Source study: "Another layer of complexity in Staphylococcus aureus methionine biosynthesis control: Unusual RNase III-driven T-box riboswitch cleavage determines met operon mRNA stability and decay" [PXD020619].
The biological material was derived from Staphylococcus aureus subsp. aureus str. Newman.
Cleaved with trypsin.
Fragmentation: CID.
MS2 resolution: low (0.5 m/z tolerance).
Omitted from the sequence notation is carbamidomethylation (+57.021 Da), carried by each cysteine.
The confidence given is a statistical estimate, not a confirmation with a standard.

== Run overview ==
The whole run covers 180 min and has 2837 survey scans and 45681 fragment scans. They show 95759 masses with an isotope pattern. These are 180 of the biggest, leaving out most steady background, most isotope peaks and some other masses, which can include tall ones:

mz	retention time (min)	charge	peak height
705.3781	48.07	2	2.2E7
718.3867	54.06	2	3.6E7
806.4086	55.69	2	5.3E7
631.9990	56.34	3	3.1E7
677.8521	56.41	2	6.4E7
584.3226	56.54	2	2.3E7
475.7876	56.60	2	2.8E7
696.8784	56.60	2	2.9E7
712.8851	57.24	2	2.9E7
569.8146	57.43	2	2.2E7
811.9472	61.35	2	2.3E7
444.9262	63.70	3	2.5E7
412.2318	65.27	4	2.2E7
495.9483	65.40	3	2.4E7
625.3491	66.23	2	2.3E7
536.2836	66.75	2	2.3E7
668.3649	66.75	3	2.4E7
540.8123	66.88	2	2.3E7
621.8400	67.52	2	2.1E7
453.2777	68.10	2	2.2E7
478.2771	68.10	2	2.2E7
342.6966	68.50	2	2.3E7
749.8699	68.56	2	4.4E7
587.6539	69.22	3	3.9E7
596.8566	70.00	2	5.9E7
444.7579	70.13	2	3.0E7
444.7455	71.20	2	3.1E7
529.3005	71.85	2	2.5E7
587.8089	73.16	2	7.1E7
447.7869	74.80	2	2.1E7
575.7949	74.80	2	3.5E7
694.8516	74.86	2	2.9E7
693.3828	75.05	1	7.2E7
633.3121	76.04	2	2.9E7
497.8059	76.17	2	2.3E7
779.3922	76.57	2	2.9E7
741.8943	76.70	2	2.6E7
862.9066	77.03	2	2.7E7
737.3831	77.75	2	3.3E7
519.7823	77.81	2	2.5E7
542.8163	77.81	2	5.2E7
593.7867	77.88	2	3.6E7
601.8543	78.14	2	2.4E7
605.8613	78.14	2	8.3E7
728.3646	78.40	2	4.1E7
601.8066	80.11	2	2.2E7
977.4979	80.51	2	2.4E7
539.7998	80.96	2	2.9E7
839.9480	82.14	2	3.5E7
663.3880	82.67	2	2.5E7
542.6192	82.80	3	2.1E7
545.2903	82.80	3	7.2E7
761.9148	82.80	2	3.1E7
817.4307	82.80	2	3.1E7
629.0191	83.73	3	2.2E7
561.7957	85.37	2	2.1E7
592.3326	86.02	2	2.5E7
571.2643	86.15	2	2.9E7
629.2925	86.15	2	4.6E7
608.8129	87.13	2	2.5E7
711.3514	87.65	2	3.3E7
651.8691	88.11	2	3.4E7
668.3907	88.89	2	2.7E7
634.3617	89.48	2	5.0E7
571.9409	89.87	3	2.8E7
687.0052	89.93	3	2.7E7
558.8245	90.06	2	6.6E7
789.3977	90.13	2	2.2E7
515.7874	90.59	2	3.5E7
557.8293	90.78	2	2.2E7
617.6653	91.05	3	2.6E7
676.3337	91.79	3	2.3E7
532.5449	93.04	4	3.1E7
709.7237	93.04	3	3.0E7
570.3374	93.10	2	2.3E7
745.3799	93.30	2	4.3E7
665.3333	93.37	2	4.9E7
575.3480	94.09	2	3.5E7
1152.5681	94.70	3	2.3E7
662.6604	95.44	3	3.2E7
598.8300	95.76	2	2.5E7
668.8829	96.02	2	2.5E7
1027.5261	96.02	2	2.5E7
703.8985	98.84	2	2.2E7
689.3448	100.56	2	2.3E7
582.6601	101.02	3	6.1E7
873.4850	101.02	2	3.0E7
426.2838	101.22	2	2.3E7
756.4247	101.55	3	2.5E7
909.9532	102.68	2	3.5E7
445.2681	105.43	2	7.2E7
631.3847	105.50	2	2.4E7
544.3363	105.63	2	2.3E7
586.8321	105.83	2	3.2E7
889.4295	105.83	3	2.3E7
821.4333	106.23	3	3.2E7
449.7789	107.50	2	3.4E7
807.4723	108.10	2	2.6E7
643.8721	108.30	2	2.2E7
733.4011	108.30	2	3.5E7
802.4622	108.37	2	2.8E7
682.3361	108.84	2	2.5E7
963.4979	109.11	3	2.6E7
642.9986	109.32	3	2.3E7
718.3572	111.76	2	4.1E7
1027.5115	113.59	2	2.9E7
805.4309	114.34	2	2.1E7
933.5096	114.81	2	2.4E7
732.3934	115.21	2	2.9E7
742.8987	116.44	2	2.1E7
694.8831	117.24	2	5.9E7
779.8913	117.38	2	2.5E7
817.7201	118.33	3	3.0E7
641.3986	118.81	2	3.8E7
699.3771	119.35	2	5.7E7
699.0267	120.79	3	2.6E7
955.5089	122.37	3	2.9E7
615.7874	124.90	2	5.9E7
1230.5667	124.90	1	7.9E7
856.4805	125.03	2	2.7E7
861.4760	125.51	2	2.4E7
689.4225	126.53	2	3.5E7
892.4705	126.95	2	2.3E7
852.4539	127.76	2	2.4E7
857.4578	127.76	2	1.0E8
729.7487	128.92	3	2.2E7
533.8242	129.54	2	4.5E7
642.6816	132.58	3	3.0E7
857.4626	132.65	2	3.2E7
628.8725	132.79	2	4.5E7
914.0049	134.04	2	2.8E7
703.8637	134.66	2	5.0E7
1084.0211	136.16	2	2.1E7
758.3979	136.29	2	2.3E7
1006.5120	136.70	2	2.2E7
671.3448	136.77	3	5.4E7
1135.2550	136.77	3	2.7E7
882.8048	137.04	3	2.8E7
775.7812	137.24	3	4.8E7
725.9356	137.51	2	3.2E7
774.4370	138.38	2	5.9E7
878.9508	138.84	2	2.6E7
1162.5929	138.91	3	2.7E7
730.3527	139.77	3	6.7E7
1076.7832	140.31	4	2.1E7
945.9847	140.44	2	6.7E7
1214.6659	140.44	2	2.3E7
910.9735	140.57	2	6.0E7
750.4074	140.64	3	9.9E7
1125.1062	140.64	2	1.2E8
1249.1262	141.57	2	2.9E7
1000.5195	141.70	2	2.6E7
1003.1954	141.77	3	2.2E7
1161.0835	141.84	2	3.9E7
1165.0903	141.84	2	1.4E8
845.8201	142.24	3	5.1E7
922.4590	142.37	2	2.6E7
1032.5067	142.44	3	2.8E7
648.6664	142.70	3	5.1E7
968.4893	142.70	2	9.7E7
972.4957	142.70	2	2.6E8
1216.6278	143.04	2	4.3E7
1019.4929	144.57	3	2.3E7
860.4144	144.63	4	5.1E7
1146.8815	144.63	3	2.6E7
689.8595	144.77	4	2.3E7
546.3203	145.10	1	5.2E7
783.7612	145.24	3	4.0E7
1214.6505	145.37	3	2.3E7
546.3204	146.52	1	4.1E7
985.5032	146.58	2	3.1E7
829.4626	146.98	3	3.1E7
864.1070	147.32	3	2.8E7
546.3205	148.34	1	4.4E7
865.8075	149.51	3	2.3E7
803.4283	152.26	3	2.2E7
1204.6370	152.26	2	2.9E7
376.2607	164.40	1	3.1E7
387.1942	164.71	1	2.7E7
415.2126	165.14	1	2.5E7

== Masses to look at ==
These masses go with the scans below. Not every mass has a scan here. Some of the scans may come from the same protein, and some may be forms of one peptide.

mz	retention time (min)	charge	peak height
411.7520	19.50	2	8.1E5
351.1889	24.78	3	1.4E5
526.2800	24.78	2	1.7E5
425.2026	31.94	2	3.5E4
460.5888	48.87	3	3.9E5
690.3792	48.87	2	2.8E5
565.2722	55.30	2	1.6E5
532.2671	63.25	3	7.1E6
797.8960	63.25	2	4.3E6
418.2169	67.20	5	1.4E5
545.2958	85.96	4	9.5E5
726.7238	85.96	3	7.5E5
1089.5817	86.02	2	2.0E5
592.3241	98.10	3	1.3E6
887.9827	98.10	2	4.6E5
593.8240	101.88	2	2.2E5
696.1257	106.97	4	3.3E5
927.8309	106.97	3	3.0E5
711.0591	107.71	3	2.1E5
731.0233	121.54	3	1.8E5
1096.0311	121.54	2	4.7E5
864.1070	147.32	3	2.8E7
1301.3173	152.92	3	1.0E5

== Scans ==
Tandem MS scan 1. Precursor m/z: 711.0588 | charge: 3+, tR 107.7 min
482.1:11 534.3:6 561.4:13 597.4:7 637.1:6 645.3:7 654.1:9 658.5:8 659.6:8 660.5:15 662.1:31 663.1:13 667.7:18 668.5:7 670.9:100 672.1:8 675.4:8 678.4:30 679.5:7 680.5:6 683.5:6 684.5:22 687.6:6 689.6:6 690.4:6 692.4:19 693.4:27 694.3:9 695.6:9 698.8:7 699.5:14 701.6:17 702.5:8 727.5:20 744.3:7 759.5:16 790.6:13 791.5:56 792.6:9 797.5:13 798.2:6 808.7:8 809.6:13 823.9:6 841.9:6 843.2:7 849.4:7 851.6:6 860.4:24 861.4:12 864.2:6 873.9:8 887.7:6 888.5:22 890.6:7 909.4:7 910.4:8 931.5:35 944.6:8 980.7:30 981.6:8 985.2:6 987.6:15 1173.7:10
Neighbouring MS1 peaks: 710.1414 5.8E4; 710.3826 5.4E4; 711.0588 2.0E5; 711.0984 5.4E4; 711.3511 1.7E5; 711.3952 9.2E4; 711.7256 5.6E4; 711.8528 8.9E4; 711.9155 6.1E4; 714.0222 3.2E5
Candidate peptides:
1. K(+8)DEALIIPMNNSISVTLEK(+8): 0.70
2. other: 0.30
From: diphosphomevalonate decarboxylase (mvaD, A0A0H3K6I2), if the peptide is right
Ion assignments:
482.1 11 none
534.3 6 none
561.4 13 none
597.4 7 y5
637.1 6 none
645.3 7 none
654.1 9 none
658.5 8 none
659.6 8 none
660.5 15 none
662.1 31 none
663.1 13 none
667.7 18 b12 2+
668.5 7 none
670.9 100 y12 2+
672.1 8 none
675.4 8 none
678.4 30 b6
679.5 7 b6 isotope
680.5 6 none
683.5 6 none
684.5 22 y6
687.6 6 none
689.6 6 none
690.4 6 none
692.4 19 none
693.4 27 none
694.3 9 none
695.6 9 none
698.8 7 none
699.5 14 none
701.6 17 none
702.5 8 none
727.5 20 y13 2+
744.3 7 none
759.5 16 none
790.6 13 none
791.5 56 b7
792.6 9 b7 isotope
797.5 13 y7
798.2 6 none
808.7 8 b15-H2O 2+
809.6 13 none
823.9 6 none
841.9 6 none
843.2 7 none
849.4 7 none
851.6 6 none
860.4 24 none
861.4 12 none
864.2 6 none
873.9 8 none
887.7 6 none
888.5 22 b8
890.6 7 none
909.4 7 none
910.4 8 none
931.5 35 none
944.6 8 none
980.7 30 none
981.6 8 none
985.2 6 none
987.6 15 none
1173.7 10 none

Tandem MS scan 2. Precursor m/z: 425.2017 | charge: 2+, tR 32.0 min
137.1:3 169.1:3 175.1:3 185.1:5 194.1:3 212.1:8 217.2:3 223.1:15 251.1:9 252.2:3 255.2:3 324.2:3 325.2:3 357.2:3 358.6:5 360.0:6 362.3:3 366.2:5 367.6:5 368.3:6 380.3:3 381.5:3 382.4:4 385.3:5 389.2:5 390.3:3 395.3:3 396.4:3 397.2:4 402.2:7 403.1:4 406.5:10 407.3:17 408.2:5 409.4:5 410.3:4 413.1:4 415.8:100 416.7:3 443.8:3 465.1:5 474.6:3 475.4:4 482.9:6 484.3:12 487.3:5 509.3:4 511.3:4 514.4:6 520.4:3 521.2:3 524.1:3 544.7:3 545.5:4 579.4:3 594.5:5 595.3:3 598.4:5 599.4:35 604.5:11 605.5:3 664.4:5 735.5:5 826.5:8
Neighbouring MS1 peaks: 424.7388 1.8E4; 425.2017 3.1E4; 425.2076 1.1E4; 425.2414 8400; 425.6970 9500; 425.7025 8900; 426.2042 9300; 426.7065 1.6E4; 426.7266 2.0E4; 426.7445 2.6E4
Candidate peptides:
1. SYDVEAR(+10): 0.99
From: Aminopeptidase PepS (pepS, A0A0H3K9D2)
Ion assignments:
137.1 3 none
169.1 3 none
175.1 3 none
185.1 5 y1
194.1 3 none
212.1 8 none
217.2 3 none
223.1 15 a2
251.1 9 b2
252.2 3 none
255.2 3 none
324.2 3 none
325.2 3 none
357.2 3 none
358.6 5 none
360.0 6 none
362.3 3 none
366.2 5 b3
367.6 5 none
368.3 6 y3-NH3
380.3 3 none
381.5 3 none
382.4 4 none
385.3 5 y3
389.2 5 none
390.3 3 none
395.3 3 none
396.4 3 none
397.2 4 none
402.2 7 none
403.1 4 none
406.5 10 none
407.3 17 none
408.2 5 none
409.4 5 none
410.3 4 none
413.1 4 none
415.8 100 p-H2O 2+
416.7 3 none
443.8 3 none
465.1 5 none
474.6 3 none
475.4 4 none
482.9 6 none
484.3 12 y4
487.3 5 none
509.3 4 none
511.3 4 none
514.4 6 none
520.4 3 none
521.2 3 none
524.1 3 none
544.7 3 none
545.5 4 none
579.4 3 none
594.5 5 none
595.3 3 none
598.4 5 none
599.4 35 y5
604.5 11 none
605.5 3 none
664.4 5 none
735.5 5 none
826.5 8 none

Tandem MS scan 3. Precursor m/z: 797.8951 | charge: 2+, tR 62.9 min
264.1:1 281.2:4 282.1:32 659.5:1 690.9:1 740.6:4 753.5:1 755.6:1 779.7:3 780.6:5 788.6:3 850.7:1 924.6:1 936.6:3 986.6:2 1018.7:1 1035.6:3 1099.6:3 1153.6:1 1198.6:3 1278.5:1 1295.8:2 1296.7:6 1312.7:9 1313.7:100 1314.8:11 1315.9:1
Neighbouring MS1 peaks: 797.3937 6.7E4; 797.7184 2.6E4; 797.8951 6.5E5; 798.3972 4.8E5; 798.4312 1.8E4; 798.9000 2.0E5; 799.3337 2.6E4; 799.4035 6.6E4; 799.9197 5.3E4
Candidate peptides:
1. DVLNNDK(+8)EVYDPR(+10): 0.99
From: Fructose-bisphosphate aldolase (fba, P67477)
Ion assignments:
264.1 1 none
281.2 4 none
282.1 32 y2
659.5 1 y5
690.9 1 none
740.6 4 y12 2+
753.5 1 none
755.6 1 none
779.7 3 none
780.6 5 none
788.6 3 y6
850.7 1 none
924.6 1 y7
936.6 3 b8
986.6 2 none
1018.7 1 none
1035.6 3 b9
1099.6 3 none
1153.6 1 none
1198.6 3 b10
1278.5 1 none
1295.8 2 b11-H2O
1296.7 6 b11-NH3
1312.7 9 none
1313.7 100 b11
1314.8 11 b11 isotope
1315.9 1 none

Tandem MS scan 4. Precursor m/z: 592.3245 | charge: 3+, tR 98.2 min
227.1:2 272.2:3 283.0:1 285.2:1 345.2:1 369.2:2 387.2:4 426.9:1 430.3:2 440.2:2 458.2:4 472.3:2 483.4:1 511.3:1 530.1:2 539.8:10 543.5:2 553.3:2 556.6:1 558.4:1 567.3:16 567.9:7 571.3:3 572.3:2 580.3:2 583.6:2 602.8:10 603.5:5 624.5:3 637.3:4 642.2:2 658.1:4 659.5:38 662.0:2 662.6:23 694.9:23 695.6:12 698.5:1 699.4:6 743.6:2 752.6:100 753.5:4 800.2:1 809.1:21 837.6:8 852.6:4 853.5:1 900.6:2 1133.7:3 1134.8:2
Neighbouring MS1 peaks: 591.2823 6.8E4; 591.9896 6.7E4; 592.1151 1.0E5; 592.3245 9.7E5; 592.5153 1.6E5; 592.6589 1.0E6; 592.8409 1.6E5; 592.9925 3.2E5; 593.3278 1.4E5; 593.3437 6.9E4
Candidate peptides:
1. TGIDALAPALGSVHGPYK(+8): 0.99
From: Fructose-bisphosphate aldolase (fba, P67477)
Ion assignments:
227.1 2 none
272.2 3 b3
283.0 1 none
285.2 1 none
345.2 1 none
369.2 2 none
387.2 4 b4
426.9 1 none
430.3 2 none
440.2 2 none
458.2 4 b5
472.3 2 none
483.4 1 none
511.3 1 none
530.1 2 none
539.8 10 y16 3+
543.5 2 none
553.3 2 b6-H2O
556.6 1 none
558.4 1 none
567.3 16 y11 2+
567.9 7 none
571.3 3 b6
572.3 2 none
580.3 2 none
583.6 2 none
602.8 10 y12 2+
603.5 5 none
624.5 3 none
637.3 4 none
642.2 2 none
658.1 4 none
659.5 38 y13 2+
662.0 2 none
662.6 23 none
694.9 23 y14 2+
695.6 12 none
698.5 1 none
699.4 6 none
743.6 2 none
752.6 100 y15 2+
753.5 4 none
800.2 1 none
809.1 21 y16 2+
837.6 8 y17 2+
852.6 4 y8
853.5 1 y8 isotope
900.6 2 none
1133.7 3 y11
1134.8 2 y11 isotope

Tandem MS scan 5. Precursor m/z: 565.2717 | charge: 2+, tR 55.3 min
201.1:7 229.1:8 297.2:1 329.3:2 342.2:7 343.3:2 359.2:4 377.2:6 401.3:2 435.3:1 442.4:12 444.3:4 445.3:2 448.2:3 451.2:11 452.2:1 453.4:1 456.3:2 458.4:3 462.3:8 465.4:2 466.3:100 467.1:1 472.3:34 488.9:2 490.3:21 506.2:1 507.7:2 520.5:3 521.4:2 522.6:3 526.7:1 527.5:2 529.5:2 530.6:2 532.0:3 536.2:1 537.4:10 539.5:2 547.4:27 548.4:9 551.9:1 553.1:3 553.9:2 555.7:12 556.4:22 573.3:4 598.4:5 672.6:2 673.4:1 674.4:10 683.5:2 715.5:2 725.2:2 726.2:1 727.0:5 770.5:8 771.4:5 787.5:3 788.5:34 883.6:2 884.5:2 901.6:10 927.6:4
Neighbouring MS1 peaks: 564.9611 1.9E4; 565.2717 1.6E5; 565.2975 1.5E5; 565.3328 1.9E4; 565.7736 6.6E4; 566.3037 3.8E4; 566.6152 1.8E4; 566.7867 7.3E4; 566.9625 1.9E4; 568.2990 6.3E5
Candidate peptides:
1. DLINTDEGSR(+10): 0.99
From: Aminopeptidase PepS (pepS, A0A0H3K9D2)
Ion assignments:
201.1 7 a2
229.1 8 b2
297.2 1 none
329.3 2 none
342.2 7 b3
343.3 2 none
359.2 4 none
377.2 6 none
401.3 2 none
435.3 1 none
442.4 12 y8-H2O 2+
444.3 4 none
445.3 2 none
448.2 3 none
451.2 11 y8 2+
452.2 1 none
453.4 1 none
456.3 2 none
458.4 3 y4
462.3 8 none
465.4 2 none
466.3 100 none
467.1 1 none
472.3 34 none
488.9 2 none
490.3 21 none
506.2 1 none
507.7 2 none
520.5 3 none
521.4 2 none
522.6 3 none
526.7 1 none
527.5 2 none
529.5 2 none
530.6 2 none
532.0 3 none
536.2 1 none
537.4 10 none
539.5 2 none
547.4 27 none
548.4 9 none
551.9 1 none
553.1 3 none
553.9 2 none
555.7 12 none
556.4 22 p-H2O 2+
573.3 4 y5
598.4 5 none
672.6 2 none
673.4 1 none
674.4 10 y6
683.5 2 none
715.5 2 none
725.2 2 none
726.2 1 none
727.0 5 none
770.5 8 y7-H2O
771.4 5 none
787.5 3 none
788.5 34 y7
883.6 2 none
884.5 2 y8-NH3
901.6 10 y8
927.6 4 b9-H2O

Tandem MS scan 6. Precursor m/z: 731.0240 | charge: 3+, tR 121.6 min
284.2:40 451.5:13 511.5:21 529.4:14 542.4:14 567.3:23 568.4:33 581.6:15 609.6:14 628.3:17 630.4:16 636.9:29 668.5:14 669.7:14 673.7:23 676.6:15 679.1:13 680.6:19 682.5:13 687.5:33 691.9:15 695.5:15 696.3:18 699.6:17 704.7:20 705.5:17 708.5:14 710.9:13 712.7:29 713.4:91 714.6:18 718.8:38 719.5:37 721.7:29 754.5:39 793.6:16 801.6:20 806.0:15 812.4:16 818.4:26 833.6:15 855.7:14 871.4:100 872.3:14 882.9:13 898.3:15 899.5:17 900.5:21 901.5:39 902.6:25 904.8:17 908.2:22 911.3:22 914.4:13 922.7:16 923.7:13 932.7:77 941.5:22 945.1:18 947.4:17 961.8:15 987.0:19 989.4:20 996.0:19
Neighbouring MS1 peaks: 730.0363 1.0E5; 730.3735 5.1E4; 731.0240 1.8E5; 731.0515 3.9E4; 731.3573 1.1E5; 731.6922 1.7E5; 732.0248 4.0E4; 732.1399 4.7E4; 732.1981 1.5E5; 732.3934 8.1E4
Candidate peptides:
1. VTFNDQLTQDQFWLNGEK(+8): 0.99
From: diphosphomevalonate decarboxylase (mvaD, A0A0H3K6I2)
Ion assignments:
284.2 40 y2
451.5 13 none
511.5 21 none
529.4 14 none
542.4 14 none
567.3 23 none
568.4 33 y5
581.6 15 none
609.6 14 none
628.3 17 none
630.4 16 none
636.9 29 y10 2+ or b11-H2O 2+
668.5 14 none
669.7 14 none
673.7 23 none
676.6 15 none
679.1 13 none
680.6 19 none
682.5 13 none
687.5 33 y11 2+
691.9 15 none
695.5 15 none
696.3 18 none
699.6 17 none
704.7 20 none
705.5 17 none
708.5 14 none
710.9 13 none
712.7 29 none
713.4 91 none
714.6 18 none
718.8 38 none
719.5 37 b12 2+
721.7 29 none
754.5 39 y6
793.6 16 none
801.6 20 none
806.0 15 none
812.4 16 b13 2+
818.4 26 b7
833.6 15 none
855.7 14 none
871.4 100 none
872.3 14 none
882.9 13 none
898.3 15 none
899.5 17 none
900.5 21 none
901.5 39 y7
902.6 25 y7 isotope
904.8 17 none
908.2 22 none
911.3 22 none
914.4 13 none
922.7 16 y15 2+
923.7 13 none
932.7 77 none
941.5 22 none
945.1 18 none
947.4 17 none
961.8 15 none
987.0 19 none
989.4 20 none
996.0 19 y16 2+

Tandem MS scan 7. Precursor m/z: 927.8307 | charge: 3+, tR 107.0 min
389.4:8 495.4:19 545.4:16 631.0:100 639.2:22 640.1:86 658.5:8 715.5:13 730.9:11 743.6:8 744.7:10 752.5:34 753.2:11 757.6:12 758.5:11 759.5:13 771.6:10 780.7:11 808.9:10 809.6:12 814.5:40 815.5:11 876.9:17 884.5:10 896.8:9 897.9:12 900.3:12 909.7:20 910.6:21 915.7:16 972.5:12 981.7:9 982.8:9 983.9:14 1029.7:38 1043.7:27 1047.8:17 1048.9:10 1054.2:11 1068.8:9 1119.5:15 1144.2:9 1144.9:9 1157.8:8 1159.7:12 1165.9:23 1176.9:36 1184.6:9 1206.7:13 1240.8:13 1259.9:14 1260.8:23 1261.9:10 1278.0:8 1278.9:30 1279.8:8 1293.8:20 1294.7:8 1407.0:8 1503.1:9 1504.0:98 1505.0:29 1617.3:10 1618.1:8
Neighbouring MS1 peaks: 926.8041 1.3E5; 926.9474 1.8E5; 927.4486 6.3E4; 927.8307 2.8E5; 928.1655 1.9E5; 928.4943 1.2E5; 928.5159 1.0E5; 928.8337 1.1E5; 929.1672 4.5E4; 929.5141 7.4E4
Candidate peptides:
1. NR(+10)VDGYVTNK(+8)LPLSYNGTIIDQFK(+8): 0.99
From: Aminopeptidase PepS (pepS, A0A0H3K9D2)
Ion assignments:
389.4 8 none
495.4 19 b4
545.4 16 y4
631.0 100 none
639.2 22 none
640.1 86 b11 2+
658.5 8 y5
715.5 13 b6
730.9 11 none
743.6 8 none
744.7 10 none
752.5 34 y13 2+
753.2 11 none
757.6 12 none
758.5 11 none
759.5 13 none
771.6 10 y6
780.7 11 none
808.9 10 none
809.6 12 none
814.5 40 b7
815.5 11 b7 isotope
876.9 17 b23 3+ or y15 2+
884.5 10 none
896.8 9 none
897.9 12 none
900.3 12 none
909.7 20 none
910.6 21 none
915.7 16 b8
972.5 12 none
981.7 9 none
982.8 9 none
983.9 14 none
1029.7 38 b9
1043.7 27 y9
1047.8 17 none
1048.9 10 none
1054.2 11 none
1068.8 9 none
1119.5 15 b20 2+
1144.2 9 y20 2+
1144.9 9 none
1157.8 8 none
1159.7 12 none
1165.9 23 b10
1176.9 36 b21 2+
1184.6 9 none
1206.7 13 y10
1240.8 13 b22 2+
1259.9 14 none
1260.8 23 b11-H2O
1261.9 10 none
1278.0 8 none
1278.9 30 b11
1279.8 8 b11 isotope
1293.8 20 y11
1294.7 8 y11 isotope
1407.0 8 y12
1503.1 9 none
1504.0 98 y13
1505.0 29 y13 isotope
1617.3 10 none
1618.1 8 none

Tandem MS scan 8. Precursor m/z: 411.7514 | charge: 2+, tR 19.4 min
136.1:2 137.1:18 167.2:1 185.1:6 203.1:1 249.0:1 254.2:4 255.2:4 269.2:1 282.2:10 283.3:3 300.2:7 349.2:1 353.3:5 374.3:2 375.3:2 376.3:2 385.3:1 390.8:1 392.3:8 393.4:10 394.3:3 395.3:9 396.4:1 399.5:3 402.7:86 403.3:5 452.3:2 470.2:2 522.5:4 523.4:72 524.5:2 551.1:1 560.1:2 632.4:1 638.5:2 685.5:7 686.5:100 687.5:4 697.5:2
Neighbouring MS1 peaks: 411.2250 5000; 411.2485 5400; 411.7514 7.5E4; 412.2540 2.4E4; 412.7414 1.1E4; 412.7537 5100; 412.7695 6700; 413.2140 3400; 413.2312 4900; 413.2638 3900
Candidate peptides:
1. K(+8)YLGPAR(+10): 0.99
From: Fructose-bisphosphate aldolase (fba, P67477)
Ion assignments:
136.1 2 none
137.1 18 none
167.2 1 none
185.1 6 y1
203.1 1 none
249.0 1 none
254.2 4 none
255.2 4 none
269.2 1 none
282.2 10 b2-H2O
283.3 3 none
300.2 7 b2
349.2 1 none
353.3 5 y3
374.3 2 none
375.3 2 none
376.3 2 none
385.3 1 none
390.8 1 none
392.3 8 y4-H2O
393.4 10 y4-NH3
394.3 3 y4-NH3 isotope
395.3 9 b3-H2O
396.4 1 none
399.5 3 none
402.7 86 p-H2O 2+
403.3 5 none
452.3 2 none
470.2 2 b4
522.5 4 none
523.4 72 y5
524.5 2 y5 isotope
551.1 1 none
560.1 2 none
632.4 1 none
638.5 2 b6
685.5 7 none
686.5 100 y6
687.5 4 y6 isotope
697.5 2 none

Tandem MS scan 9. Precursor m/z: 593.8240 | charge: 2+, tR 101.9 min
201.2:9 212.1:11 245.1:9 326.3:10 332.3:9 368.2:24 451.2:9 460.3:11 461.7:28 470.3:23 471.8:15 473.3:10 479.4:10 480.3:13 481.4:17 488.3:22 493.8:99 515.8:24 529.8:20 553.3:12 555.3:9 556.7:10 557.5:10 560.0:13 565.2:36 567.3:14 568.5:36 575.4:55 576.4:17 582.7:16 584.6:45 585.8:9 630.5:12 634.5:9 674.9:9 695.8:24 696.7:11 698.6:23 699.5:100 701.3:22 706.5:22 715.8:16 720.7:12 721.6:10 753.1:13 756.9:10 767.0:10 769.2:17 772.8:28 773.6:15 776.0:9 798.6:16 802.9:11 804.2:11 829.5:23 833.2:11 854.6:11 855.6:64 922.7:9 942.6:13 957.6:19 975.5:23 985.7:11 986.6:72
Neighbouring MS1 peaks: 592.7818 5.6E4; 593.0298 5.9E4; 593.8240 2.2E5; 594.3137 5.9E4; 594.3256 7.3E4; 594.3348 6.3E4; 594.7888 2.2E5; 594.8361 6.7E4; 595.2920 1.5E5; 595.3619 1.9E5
Candidate peptides:
1. SIMGVMSLGVGK(+8): 0.99
From: Phosphocarrier protein HPr (ptsH, P0A0E3)
Ion assignments:
201.2 9 b2
212.1 11 y2
245.1 9 none
326.3 10 none
332.3 9 b3
368.2 24 y4
451.2 9 none
460.3 11 a5
461.7 28 none
470.3 23 b5-H2O
471.8 15 none
473.3 10 none
479.4 10 none
480.3 13 none
481.4 17 y5
488.3 22 b5
493.8 99 y10 2+
515.8 24 none
529.8 20 none
553.3 12 none
555.3 9 none
556.7 10 none
557.5 10 none
560.0 13 none
565.2 36 none
567.3 14 none
568.5 36 y6
575.4 55 none
576.4 17 none
582.7 16 none
584.6 45 p-H2O 2+
585.8 9 none
630.5 12 none
634.5 9 none
674.9 9 none
695.8 24 none
696.7 11 none
698.6 23 none
699.5 100 y7
701.3 22 none
706.5 22 b7
715.8 16 none
720.7 12 none
721.6 10 none
753.1 13 none
756.9 10 none
767.0 10 none
769.2 17 none
772.8 28 none
773.6 15 none
776.0 9 none
798.6 16 y8
802.9 11 none
804.2 11 none
829.5 23 none
833.2 11 none
854.6 11 none
855.6 64 y9
922.7 9 none
942.6 13 none
957.6 19 b10-H2O
975.5 23 b10
985.7 11 none
986.6 72 y10

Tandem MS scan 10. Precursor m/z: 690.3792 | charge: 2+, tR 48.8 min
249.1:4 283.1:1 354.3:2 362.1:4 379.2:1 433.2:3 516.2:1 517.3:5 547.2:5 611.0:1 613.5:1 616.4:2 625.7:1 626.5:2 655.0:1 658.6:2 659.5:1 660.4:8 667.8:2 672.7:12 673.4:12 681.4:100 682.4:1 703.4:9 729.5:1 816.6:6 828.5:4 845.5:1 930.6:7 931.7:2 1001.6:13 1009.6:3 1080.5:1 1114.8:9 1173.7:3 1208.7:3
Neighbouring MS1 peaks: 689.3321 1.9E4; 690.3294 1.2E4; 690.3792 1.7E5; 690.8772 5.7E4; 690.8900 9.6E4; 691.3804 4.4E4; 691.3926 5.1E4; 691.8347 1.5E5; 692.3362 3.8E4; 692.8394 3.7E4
Candidate peptides:
1. QHIANLSVYAQK(+8): 0.99
From: Aminopeptidase PepS (pepS, A0A0H3K9D2)
Ion assignments:
249.1 4 b2-NH3
283.1 1 none
354.3 2 y3
362.1 4 b3-NH3
379.2 1 none
433.2 3 b4-NH3
516.2 1 none
517.3 5 y4
547.2 5 b5-NH3
611.0 1 none
613.5 1 none
616.4 2 y5
625.7 1 none
626.5 2 y11 2+
655.0 1 none
658.6 2 none
659.5 1 none
660.4 8 b6-NH3
667.8 2 none
672.7 12 none
673.4 12 none
681.4 100 p-H2O 2+
682.4 1 none
703.4 9 y6
729.5 1 none
816.6 6 y7
828.5 4 none
845.5 1 b8-H2O
930.6 7 y8
931.7 2 y8 isotope
1001.6 13 y9
1009.6 3 b9-NH3
1080.5 1 none
1114.8 9 y10
1173.7 3 none
1208.7 3 b11-NH3

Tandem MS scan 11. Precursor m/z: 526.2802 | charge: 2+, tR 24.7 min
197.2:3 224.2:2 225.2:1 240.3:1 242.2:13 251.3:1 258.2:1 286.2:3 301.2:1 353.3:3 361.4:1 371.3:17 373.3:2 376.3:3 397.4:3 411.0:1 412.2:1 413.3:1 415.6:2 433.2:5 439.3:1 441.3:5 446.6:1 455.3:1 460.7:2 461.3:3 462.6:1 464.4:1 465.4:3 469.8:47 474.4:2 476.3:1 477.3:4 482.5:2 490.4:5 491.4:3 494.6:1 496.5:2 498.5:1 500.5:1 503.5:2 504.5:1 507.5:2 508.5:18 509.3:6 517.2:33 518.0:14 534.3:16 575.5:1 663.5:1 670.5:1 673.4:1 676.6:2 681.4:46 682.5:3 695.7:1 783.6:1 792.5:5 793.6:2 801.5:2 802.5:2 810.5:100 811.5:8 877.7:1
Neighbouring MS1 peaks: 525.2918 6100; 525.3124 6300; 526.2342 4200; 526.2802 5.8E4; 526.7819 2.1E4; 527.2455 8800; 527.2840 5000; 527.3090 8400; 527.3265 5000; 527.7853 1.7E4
Candidate peptides:
1. IKEFGTSNR: 0.99
From: Fructose-bisphosphate aldolase (fba, P67477)
Ion assignments:
197.2 3 none
224.2 2 none
225.2 1 none
240.3 1 none
242.2 13 b2
251.3 1 none
258.2 1 none
286.2 3 none
301.2 1 none
353.3 3 b3-H2O
361.4 1 none
371.3 17 b3
373.3 2 none
376.3 3 y3
397.4 3 none
411.0 1 none
412.2 1 none
413.3 1 none
415.6 2 none
433.2 5 none
439.3 1 none
441.3 5 none
446.6 1 none
455.3 1 none
460.7 2 none
461.3 3 none
462.6 1 none
464.4 1 none
465.4 3 none
469.8 47 y8 2+
474.4 2 none
476.3 1 none
477.3 4 y4
482.5 2 none
490.4 5 a4
491.4 3 none
494.6 1 none
496.5 2 none
498.5 1 none
500.5 1 none
503.5 2 none
504.5 1 none
507.5 2 none
508.5 18 none
509.3 6 none
517.2 33 p-H2O 2+
518.0 14 none
534.3 16 y5
575.5 1 none
663.5 1 none
670.5 1 none
673.4 1 none
676.6 2 none
681.4 46 y6
682.5 3 y6 isotope
695.7 1 none
783.6 1 none
792.5 5 y7-H2O
793.6 2 y7-H2O isotope
801.5 2 none
802.5 2 none
810.5 100 y7
811.5 8 y7 isotope
877.7 1 none

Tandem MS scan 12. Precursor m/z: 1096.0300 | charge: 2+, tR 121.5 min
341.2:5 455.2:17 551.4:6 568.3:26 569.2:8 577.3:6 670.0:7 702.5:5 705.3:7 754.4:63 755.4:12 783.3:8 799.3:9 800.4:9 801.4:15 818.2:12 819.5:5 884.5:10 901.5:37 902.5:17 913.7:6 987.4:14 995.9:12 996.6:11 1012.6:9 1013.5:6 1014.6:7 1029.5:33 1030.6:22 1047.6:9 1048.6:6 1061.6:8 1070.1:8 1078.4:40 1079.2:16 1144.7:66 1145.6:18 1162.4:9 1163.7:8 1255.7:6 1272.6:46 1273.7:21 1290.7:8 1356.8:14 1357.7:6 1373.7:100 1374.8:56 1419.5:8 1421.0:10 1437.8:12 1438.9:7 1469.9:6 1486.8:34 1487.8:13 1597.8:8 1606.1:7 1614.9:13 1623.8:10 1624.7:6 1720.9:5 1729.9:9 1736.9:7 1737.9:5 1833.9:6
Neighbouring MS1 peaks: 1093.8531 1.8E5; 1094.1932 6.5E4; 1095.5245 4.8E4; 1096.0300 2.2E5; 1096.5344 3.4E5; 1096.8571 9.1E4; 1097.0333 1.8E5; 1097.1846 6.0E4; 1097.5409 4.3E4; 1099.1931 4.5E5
The same neutral mass as scan 6, in a different charge state and at about the same time. Recurring here: that scan's y5, y6, y7 and y16 2+.
Candidate peptides:
1. VTFNDQLTQDQFWLNGEK(+8): 0.99
From: diphosphomevalonate decarboxylase (mvaD, A0A0H3K6I2)
Ion assignments:
341.2 5 y3
455.2 17 y4
551.4 6 y5-NH3
568.3 26 y5
569.2 8 y5 isotope
577.3 6 b5
670.0 7 none
702.5 5 none
705.3 7 b6
754.4 63 y6
755.4 12 y6 isotope
783.3 8 none
799.3 9 none
800.4 9 none
801.4 15 b7-NH3
818.2 12 none
819.5 5 none
884.5 10 y7-NH3
901.5 37 y7
902.5 17 none
913.7 6 none
987.4 14 none
995.9 12 y16 2+
996.6 11 none
1012.6 9 y8-NH3
1013.5 6 y8-NH3 isotope
1014.6 7 none
1029.5 33 y8
1030.6 22 y8 isotope
1047.6 9 b9
1048.6 6 b9 isotope
1061.6 8 none
1070.1 8 none
1078.4 40 none
1079.2 16 none
1144.7 66 y9
1145.6 18 y9 isotope
1162.4 9 none
1163.7 8 none
1255.7 6 y10-NH3
1272.6 46 y10
1273.7 21 y10 isotope
1290.7 8 b11
1356.8 14 none
1357.7 6 none
1373.7 100 y11
1374.8 56 y11 isotope
1419.5 8 none
1421.0 10 none
1437.8 12 b12
1438.9 7 b12 isotope
1469.9 6 y12-NH3
1486.8 34 y12
1487.8 13 y12 isotope
1597.8 8 y13-NH3
1606.1 7 none
1614.9 13 y13
1623.8 10 b13
1624.7 6 b13 isotope
1720.9 5 none
1729.9 9 y14
1736.9 7 b14
1737.9 5 b14 isotope
1833.9 6 b15-NH3

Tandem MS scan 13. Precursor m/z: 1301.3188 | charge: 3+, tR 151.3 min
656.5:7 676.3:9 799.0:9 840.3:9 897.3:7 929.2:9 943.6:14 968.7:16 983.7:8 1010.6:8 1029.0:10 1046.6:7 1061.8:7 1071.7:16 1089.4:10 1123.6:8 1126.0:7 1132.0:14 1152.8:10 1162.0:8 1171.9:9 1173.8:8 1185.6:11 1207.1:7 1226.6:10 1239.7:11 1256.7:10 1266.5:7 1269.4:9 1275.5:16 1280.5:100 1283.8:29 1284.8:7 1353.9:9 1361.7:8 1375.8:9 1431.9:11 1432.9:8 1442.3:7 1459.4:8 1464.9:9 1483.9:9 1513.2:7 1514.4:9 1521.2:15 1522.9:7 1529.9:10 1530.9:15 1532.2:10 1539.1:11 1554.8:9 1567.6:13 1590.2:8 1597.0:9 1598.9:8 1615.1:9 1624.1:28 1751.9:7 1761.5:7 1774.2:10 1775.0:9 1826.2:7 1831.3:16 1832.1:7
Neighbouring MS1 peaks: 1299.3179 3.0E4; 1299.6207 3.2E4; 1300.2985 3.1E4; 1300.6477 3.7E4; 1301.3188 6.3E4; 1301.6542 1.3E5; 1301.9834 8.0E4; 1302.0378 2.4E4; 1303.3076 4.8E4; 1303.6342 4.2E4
Candidate peptides:
1. SIMGVMSLGVGK(+8)DAEITIYADGSDESDAIQAISDVLSK(+8): 0.85
2. other: 0.15
From: Phosphocarrier protein HPr (ptsH, P0A0E3)
Ion assignments:
656.5 7 y6
676.3 9 none
799.0 9 b16 2+
840.3 9 none
897.3 7 none
929.2 9 none
943.6 14 none
968.7 16 y9
983.7 8 none
1010.6 8 none
1029.0 10 y30 3+
1046.6 7 y20 2+
1061.8 7 none
1071.7 16 b21-H2O 2+
1089.4 10 none
1123.6 8 none
1126.0 7 none
1132.0 14 none
1152.8 10 y11 or b23 2+
1162.0 8 none
1171.9 9 none
1173.8 8 none
1185.6 11 none
1207.1 7 none
1226.6 10 none
1239.7 11 none
1256.7 10 none
1266.5 7 none
1269.4 9 none
1275.5 16 none
1280.5 100 none
1283.8 29 b13
1284.8 7 b13 isotope
1353.9 9 none
1361.7 8 none
1375.8 9 b27 2+
1431.9 11 none
1432.9 8 none
1442.3 7 none
1459.4 8 none
1464.9 9 none
1483.9 9 y14 or b15
1513.2 7 none
1514.4 9 none
1521.2 15 none
1522.9 7 b30-H2O 2+
1529.9 10 none
1530.9 15 none
1532.2 10 b30 2+
1539.1 11 none
1554.8 9 none
1567.6 13 b31 2+
1590.2 8 none
1597.0 9 b16
1598.9 8 none
1615.1 9 b32-H2O 2+
1624.1 28 b32 2+
1751.9 7 none
1761.5 7 none
1774.2 10 none
1775.0 9 none
1826.2 7 none
1831.3 16 b36 2+
1832.1 7 none

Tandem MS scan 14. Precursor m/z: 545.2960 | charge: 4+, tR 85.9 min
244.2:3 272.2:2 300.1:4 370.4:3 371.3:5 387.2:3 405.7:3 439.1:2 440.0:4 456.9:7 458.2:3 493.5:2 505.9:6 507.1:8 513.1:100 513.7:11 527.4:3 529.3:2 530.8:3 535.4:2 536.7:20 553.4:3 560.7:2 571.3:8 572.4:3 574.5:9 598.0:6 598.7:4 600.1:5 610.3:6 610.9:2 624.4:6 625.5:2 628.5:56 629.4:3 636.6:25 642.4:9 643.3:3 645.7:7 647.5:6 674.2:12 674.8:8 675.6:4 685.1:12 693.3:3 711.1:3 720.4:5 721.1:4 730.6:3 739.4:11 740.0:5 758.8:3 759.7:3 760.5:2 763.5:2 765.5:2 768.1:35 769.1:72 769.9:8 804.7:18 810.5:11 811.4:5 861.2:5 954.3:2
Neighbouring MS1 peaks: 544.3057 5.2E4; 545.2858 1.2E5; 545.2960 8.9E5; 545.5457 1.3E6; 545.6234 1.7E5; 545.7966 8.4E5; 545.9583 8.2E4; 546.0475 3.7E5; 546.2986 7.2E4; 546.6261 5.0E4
Compared with scan 4, this peptide measures about 403.20 Da heavier. The peaks in common include scan 4's b3, b4, b5 and b6. Moved by the same mass, divided by the ion's charge: that scan's y11 2+ to 769.1 (y15 2+ here), y12 2+ to 804.7 (y16 2+ here), y13 2+ to 861.2 (y17 2+ here), y16 3+ to 674.2 (y20 3+ here).
Candidate peptides:
1. TGIDALAPALGSVHGPYKGEPK: 0.99
From: Fructose-bisphosphate aldolase (fba, P67477)
Ion assignments:
244.2 3 none
272.2 2 b3
300.1 4 none
370.4 3 none
371.3 5 none
387.2 3 b4
405.7 3 none
439.1 2 none
440.0 4 none
456.9 7 none
458.2 3 b5
493.5 2 none
505.9 6 none
507.1 8 y9 2+ or y15-H2O 3+
513.1 100 y15 3+
513.7 11 none
527.4 3 none
529.3 2 none
530.8 3 none
535.4 2 none
536.7 20 y16 3+
553.4 3 none
560.7 2 none
571.3 8 b6
572.4 3 b6 isotope
574.5 9 y17 3+
598.0 6 none
598.7 4 none
600.1 5 none
610.3 6 none
610.9 2 none
624.4 6 none
625.5 2 none
628.5 56 y12 2+
629.4 3 none
636.6 25 y19 3+
642.4 9 b7
643.3 3 b7 isotope
645.7 7 none
647.5 6 none
674.2 12 y20 3+
674.8 8 none
675.6 4 none
685.1 12 y13 2+
693.3 3 none
711.1 3 none
720.4 5 none
721.1 4 none
730.6 3 none
739.4 11 b8
740.0 5 none
758.8 3 none
759.7 3 none
760.5 2 none
763.5 2 none
765.5 2 none
768.1 35 none
769.1 72 y15 2+
769.9 8 none
804.7 18 y16 2+
810.5 11 b9
811.4 5 b9 isotope
861.2 5 y17 2+
954.3 2 none

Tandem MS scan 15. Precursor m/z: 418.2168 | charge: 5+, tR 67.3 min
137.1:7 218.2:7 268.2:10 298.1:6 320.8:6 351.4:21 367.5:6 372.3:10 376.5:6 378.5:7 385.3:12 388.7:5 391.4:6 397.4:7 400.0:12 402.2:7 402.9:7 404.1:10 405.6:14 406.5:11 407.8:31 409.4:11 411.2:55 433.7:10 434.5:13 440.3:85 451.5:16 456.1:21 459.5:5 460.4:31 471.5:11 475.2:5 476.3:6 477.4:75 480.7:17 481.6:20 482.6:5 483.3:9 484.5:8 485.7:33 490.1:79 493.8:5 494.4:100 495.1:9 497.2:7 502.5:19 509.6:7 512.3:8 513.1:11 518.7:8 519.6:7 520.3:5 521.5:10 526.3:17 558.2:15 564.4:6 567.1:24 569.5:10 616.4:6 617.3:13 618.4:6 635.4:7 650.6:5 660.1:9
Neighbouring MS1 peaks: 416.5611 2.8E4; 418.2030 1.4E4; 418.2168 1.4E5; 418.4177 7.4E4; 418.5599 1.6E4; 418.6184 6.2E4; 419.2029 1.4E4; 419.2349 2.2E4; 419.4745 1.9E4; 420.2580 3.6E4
Candidate peptides:
1. LK(+8)FENESVEHFANHEIK(+8): 0.50
2. LK(+8)FENESVEHFANHELK(+8): 0.50
From: Aminopeptidase PepS (pepS, A0A0H3K9D2)
Ion assignments (top candidate):
137.1 7 y1-H2O
218.2 7 none
268.2 10 y2
298.1 6 none
320.8 6 none
351.4 21 none
367.5 6 none
372.3 10 none
376.5 6 none
378.5 7 none
385.3 12 b6 2+
388.7 5 none
391.4 6 none
397.4 7 none
400.0 12 none
402.2 7 none
402.9 7 none
404.1 10 none
405.6 14 none
406.5 11 none
407.8 31 b10 3+
409.4 11 none
411.2 55 y10 3+
433.7 10 none
434.5 13 none
440.3 85 y11 3+
451.5 16 none
456.1 21 none
459.5 5 none
460.4 31 none
471.5 11 none
475.2 5 none
476.3 6 none
477.4 75 none
480.7 17 none
481.6 20 none
482.6 5 none
483.3 9 none
484.5 8 none
485.7 33 none
490.1 79 none
493.8 5 none
494.4 100 none
495.1 9 none
497.2 7 none
502.5 19 y8 2+
509.6 7 none
512.3 8 none
513.1 11 none
518.7 8 none
519.6 7 none
520.3 5 none
521.5 10 y13 3+
526.3 17 b4
558.2 15 none
564.4 6 none
567.1 24 y9 2+
569.5 10 none
616.4 6 y10 2+
617.3 13 none
618.4 6 none
635.4 7 none
650.6 5 none
660.1 9 y11 2+

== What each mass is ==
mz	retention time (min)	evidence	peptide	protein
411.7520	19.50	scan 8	K(+8)YLGPAR(+10)	fba
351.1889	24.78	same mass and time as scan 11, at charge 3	IKEFGTSNR	fba
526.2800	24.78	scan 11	IKEFGTSNR	fba
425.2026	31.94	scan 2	SYDVEAR(+10)	pepS
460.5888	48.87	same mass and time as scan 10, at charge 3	QHIANLSVYAQK(+8)	pepS
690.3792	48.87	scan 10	QHIANLSVYAQK(+8)	pepS
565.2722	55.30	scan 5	DLINTDEGSR(+10)	pepS
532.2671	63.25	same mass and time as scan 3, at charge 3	DVLNNDK(+8)EVYDPR(+10)	fba
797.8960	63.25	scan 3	DVLNNDK(+8)EVYDPR(+10)	fba
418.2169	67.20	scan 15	LK(+8)FENESVEHFANHEIK(+8) (I or L uncertain)	pepS
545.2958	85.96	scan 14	TGIDALAPALGSVHGPYKGEPK	fba
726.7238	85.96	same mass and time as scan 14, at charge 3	TGIDALAPALGSVHGPYKGEPK	fba
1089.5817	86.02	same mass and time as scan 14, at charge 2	TGIDALAPALGSVHGPYKGEPK	fba
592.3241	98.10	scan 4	TGIDALAPALGSVHGPYK(+8)	fba
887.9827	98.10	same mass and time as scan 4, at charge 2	TGIDALAPALGSVHGPYK(+8)	fba
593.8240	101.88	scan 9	SIMGVMSLGVGK(+8)	ptsH
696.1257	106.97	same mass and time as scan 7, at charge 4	NR(+10)VDGYVTNK(+8)LPLSYNGTIIDQFK(+8)	pepS
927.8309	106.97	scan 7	NR(+10)VDGYVTNK(+8)LPLSYNGTIIDQFK(+8)	pepS
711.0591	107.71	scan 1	K(+8)DEALIIPMNNSISVTLEK(+8) (uncertain)	mvaD, if the peptide is right
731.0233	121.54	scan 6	VTFNDQLTQDQFWLNGEK(+8)	mvaD
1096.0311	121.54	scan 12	VTFNDQLTQDQFWLNGEK(+8)	mvaD
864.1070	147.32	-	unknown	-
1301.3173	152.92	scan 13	SIMGVMSLGVGK(+8)DAEITIYADGSDESDAIQAISDVLSK(+8)	ptsH

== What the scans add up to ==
- Scans 2, 5, 7, 10 and 15: 5 peptides of Aminopeptidase PepS (pepS, A0A0H3K9D2). These scans cover residues 70-93, 195-206, 264-287 and 309-318 of its 418 residues.
- Scans 3, 4, 8, 11 and 14: 5 peptides of Fructose-bisphosphate aldolase (fba, P67477). These scans cover residues 168-189, 246-265 and 276-284 of its 286 residues.
- Scans 9 and 13: 2 peptides of Phosphocarrier protein HPr (ptsH, P0A0E3). These scans cover residues 46-83 of its 88 residues.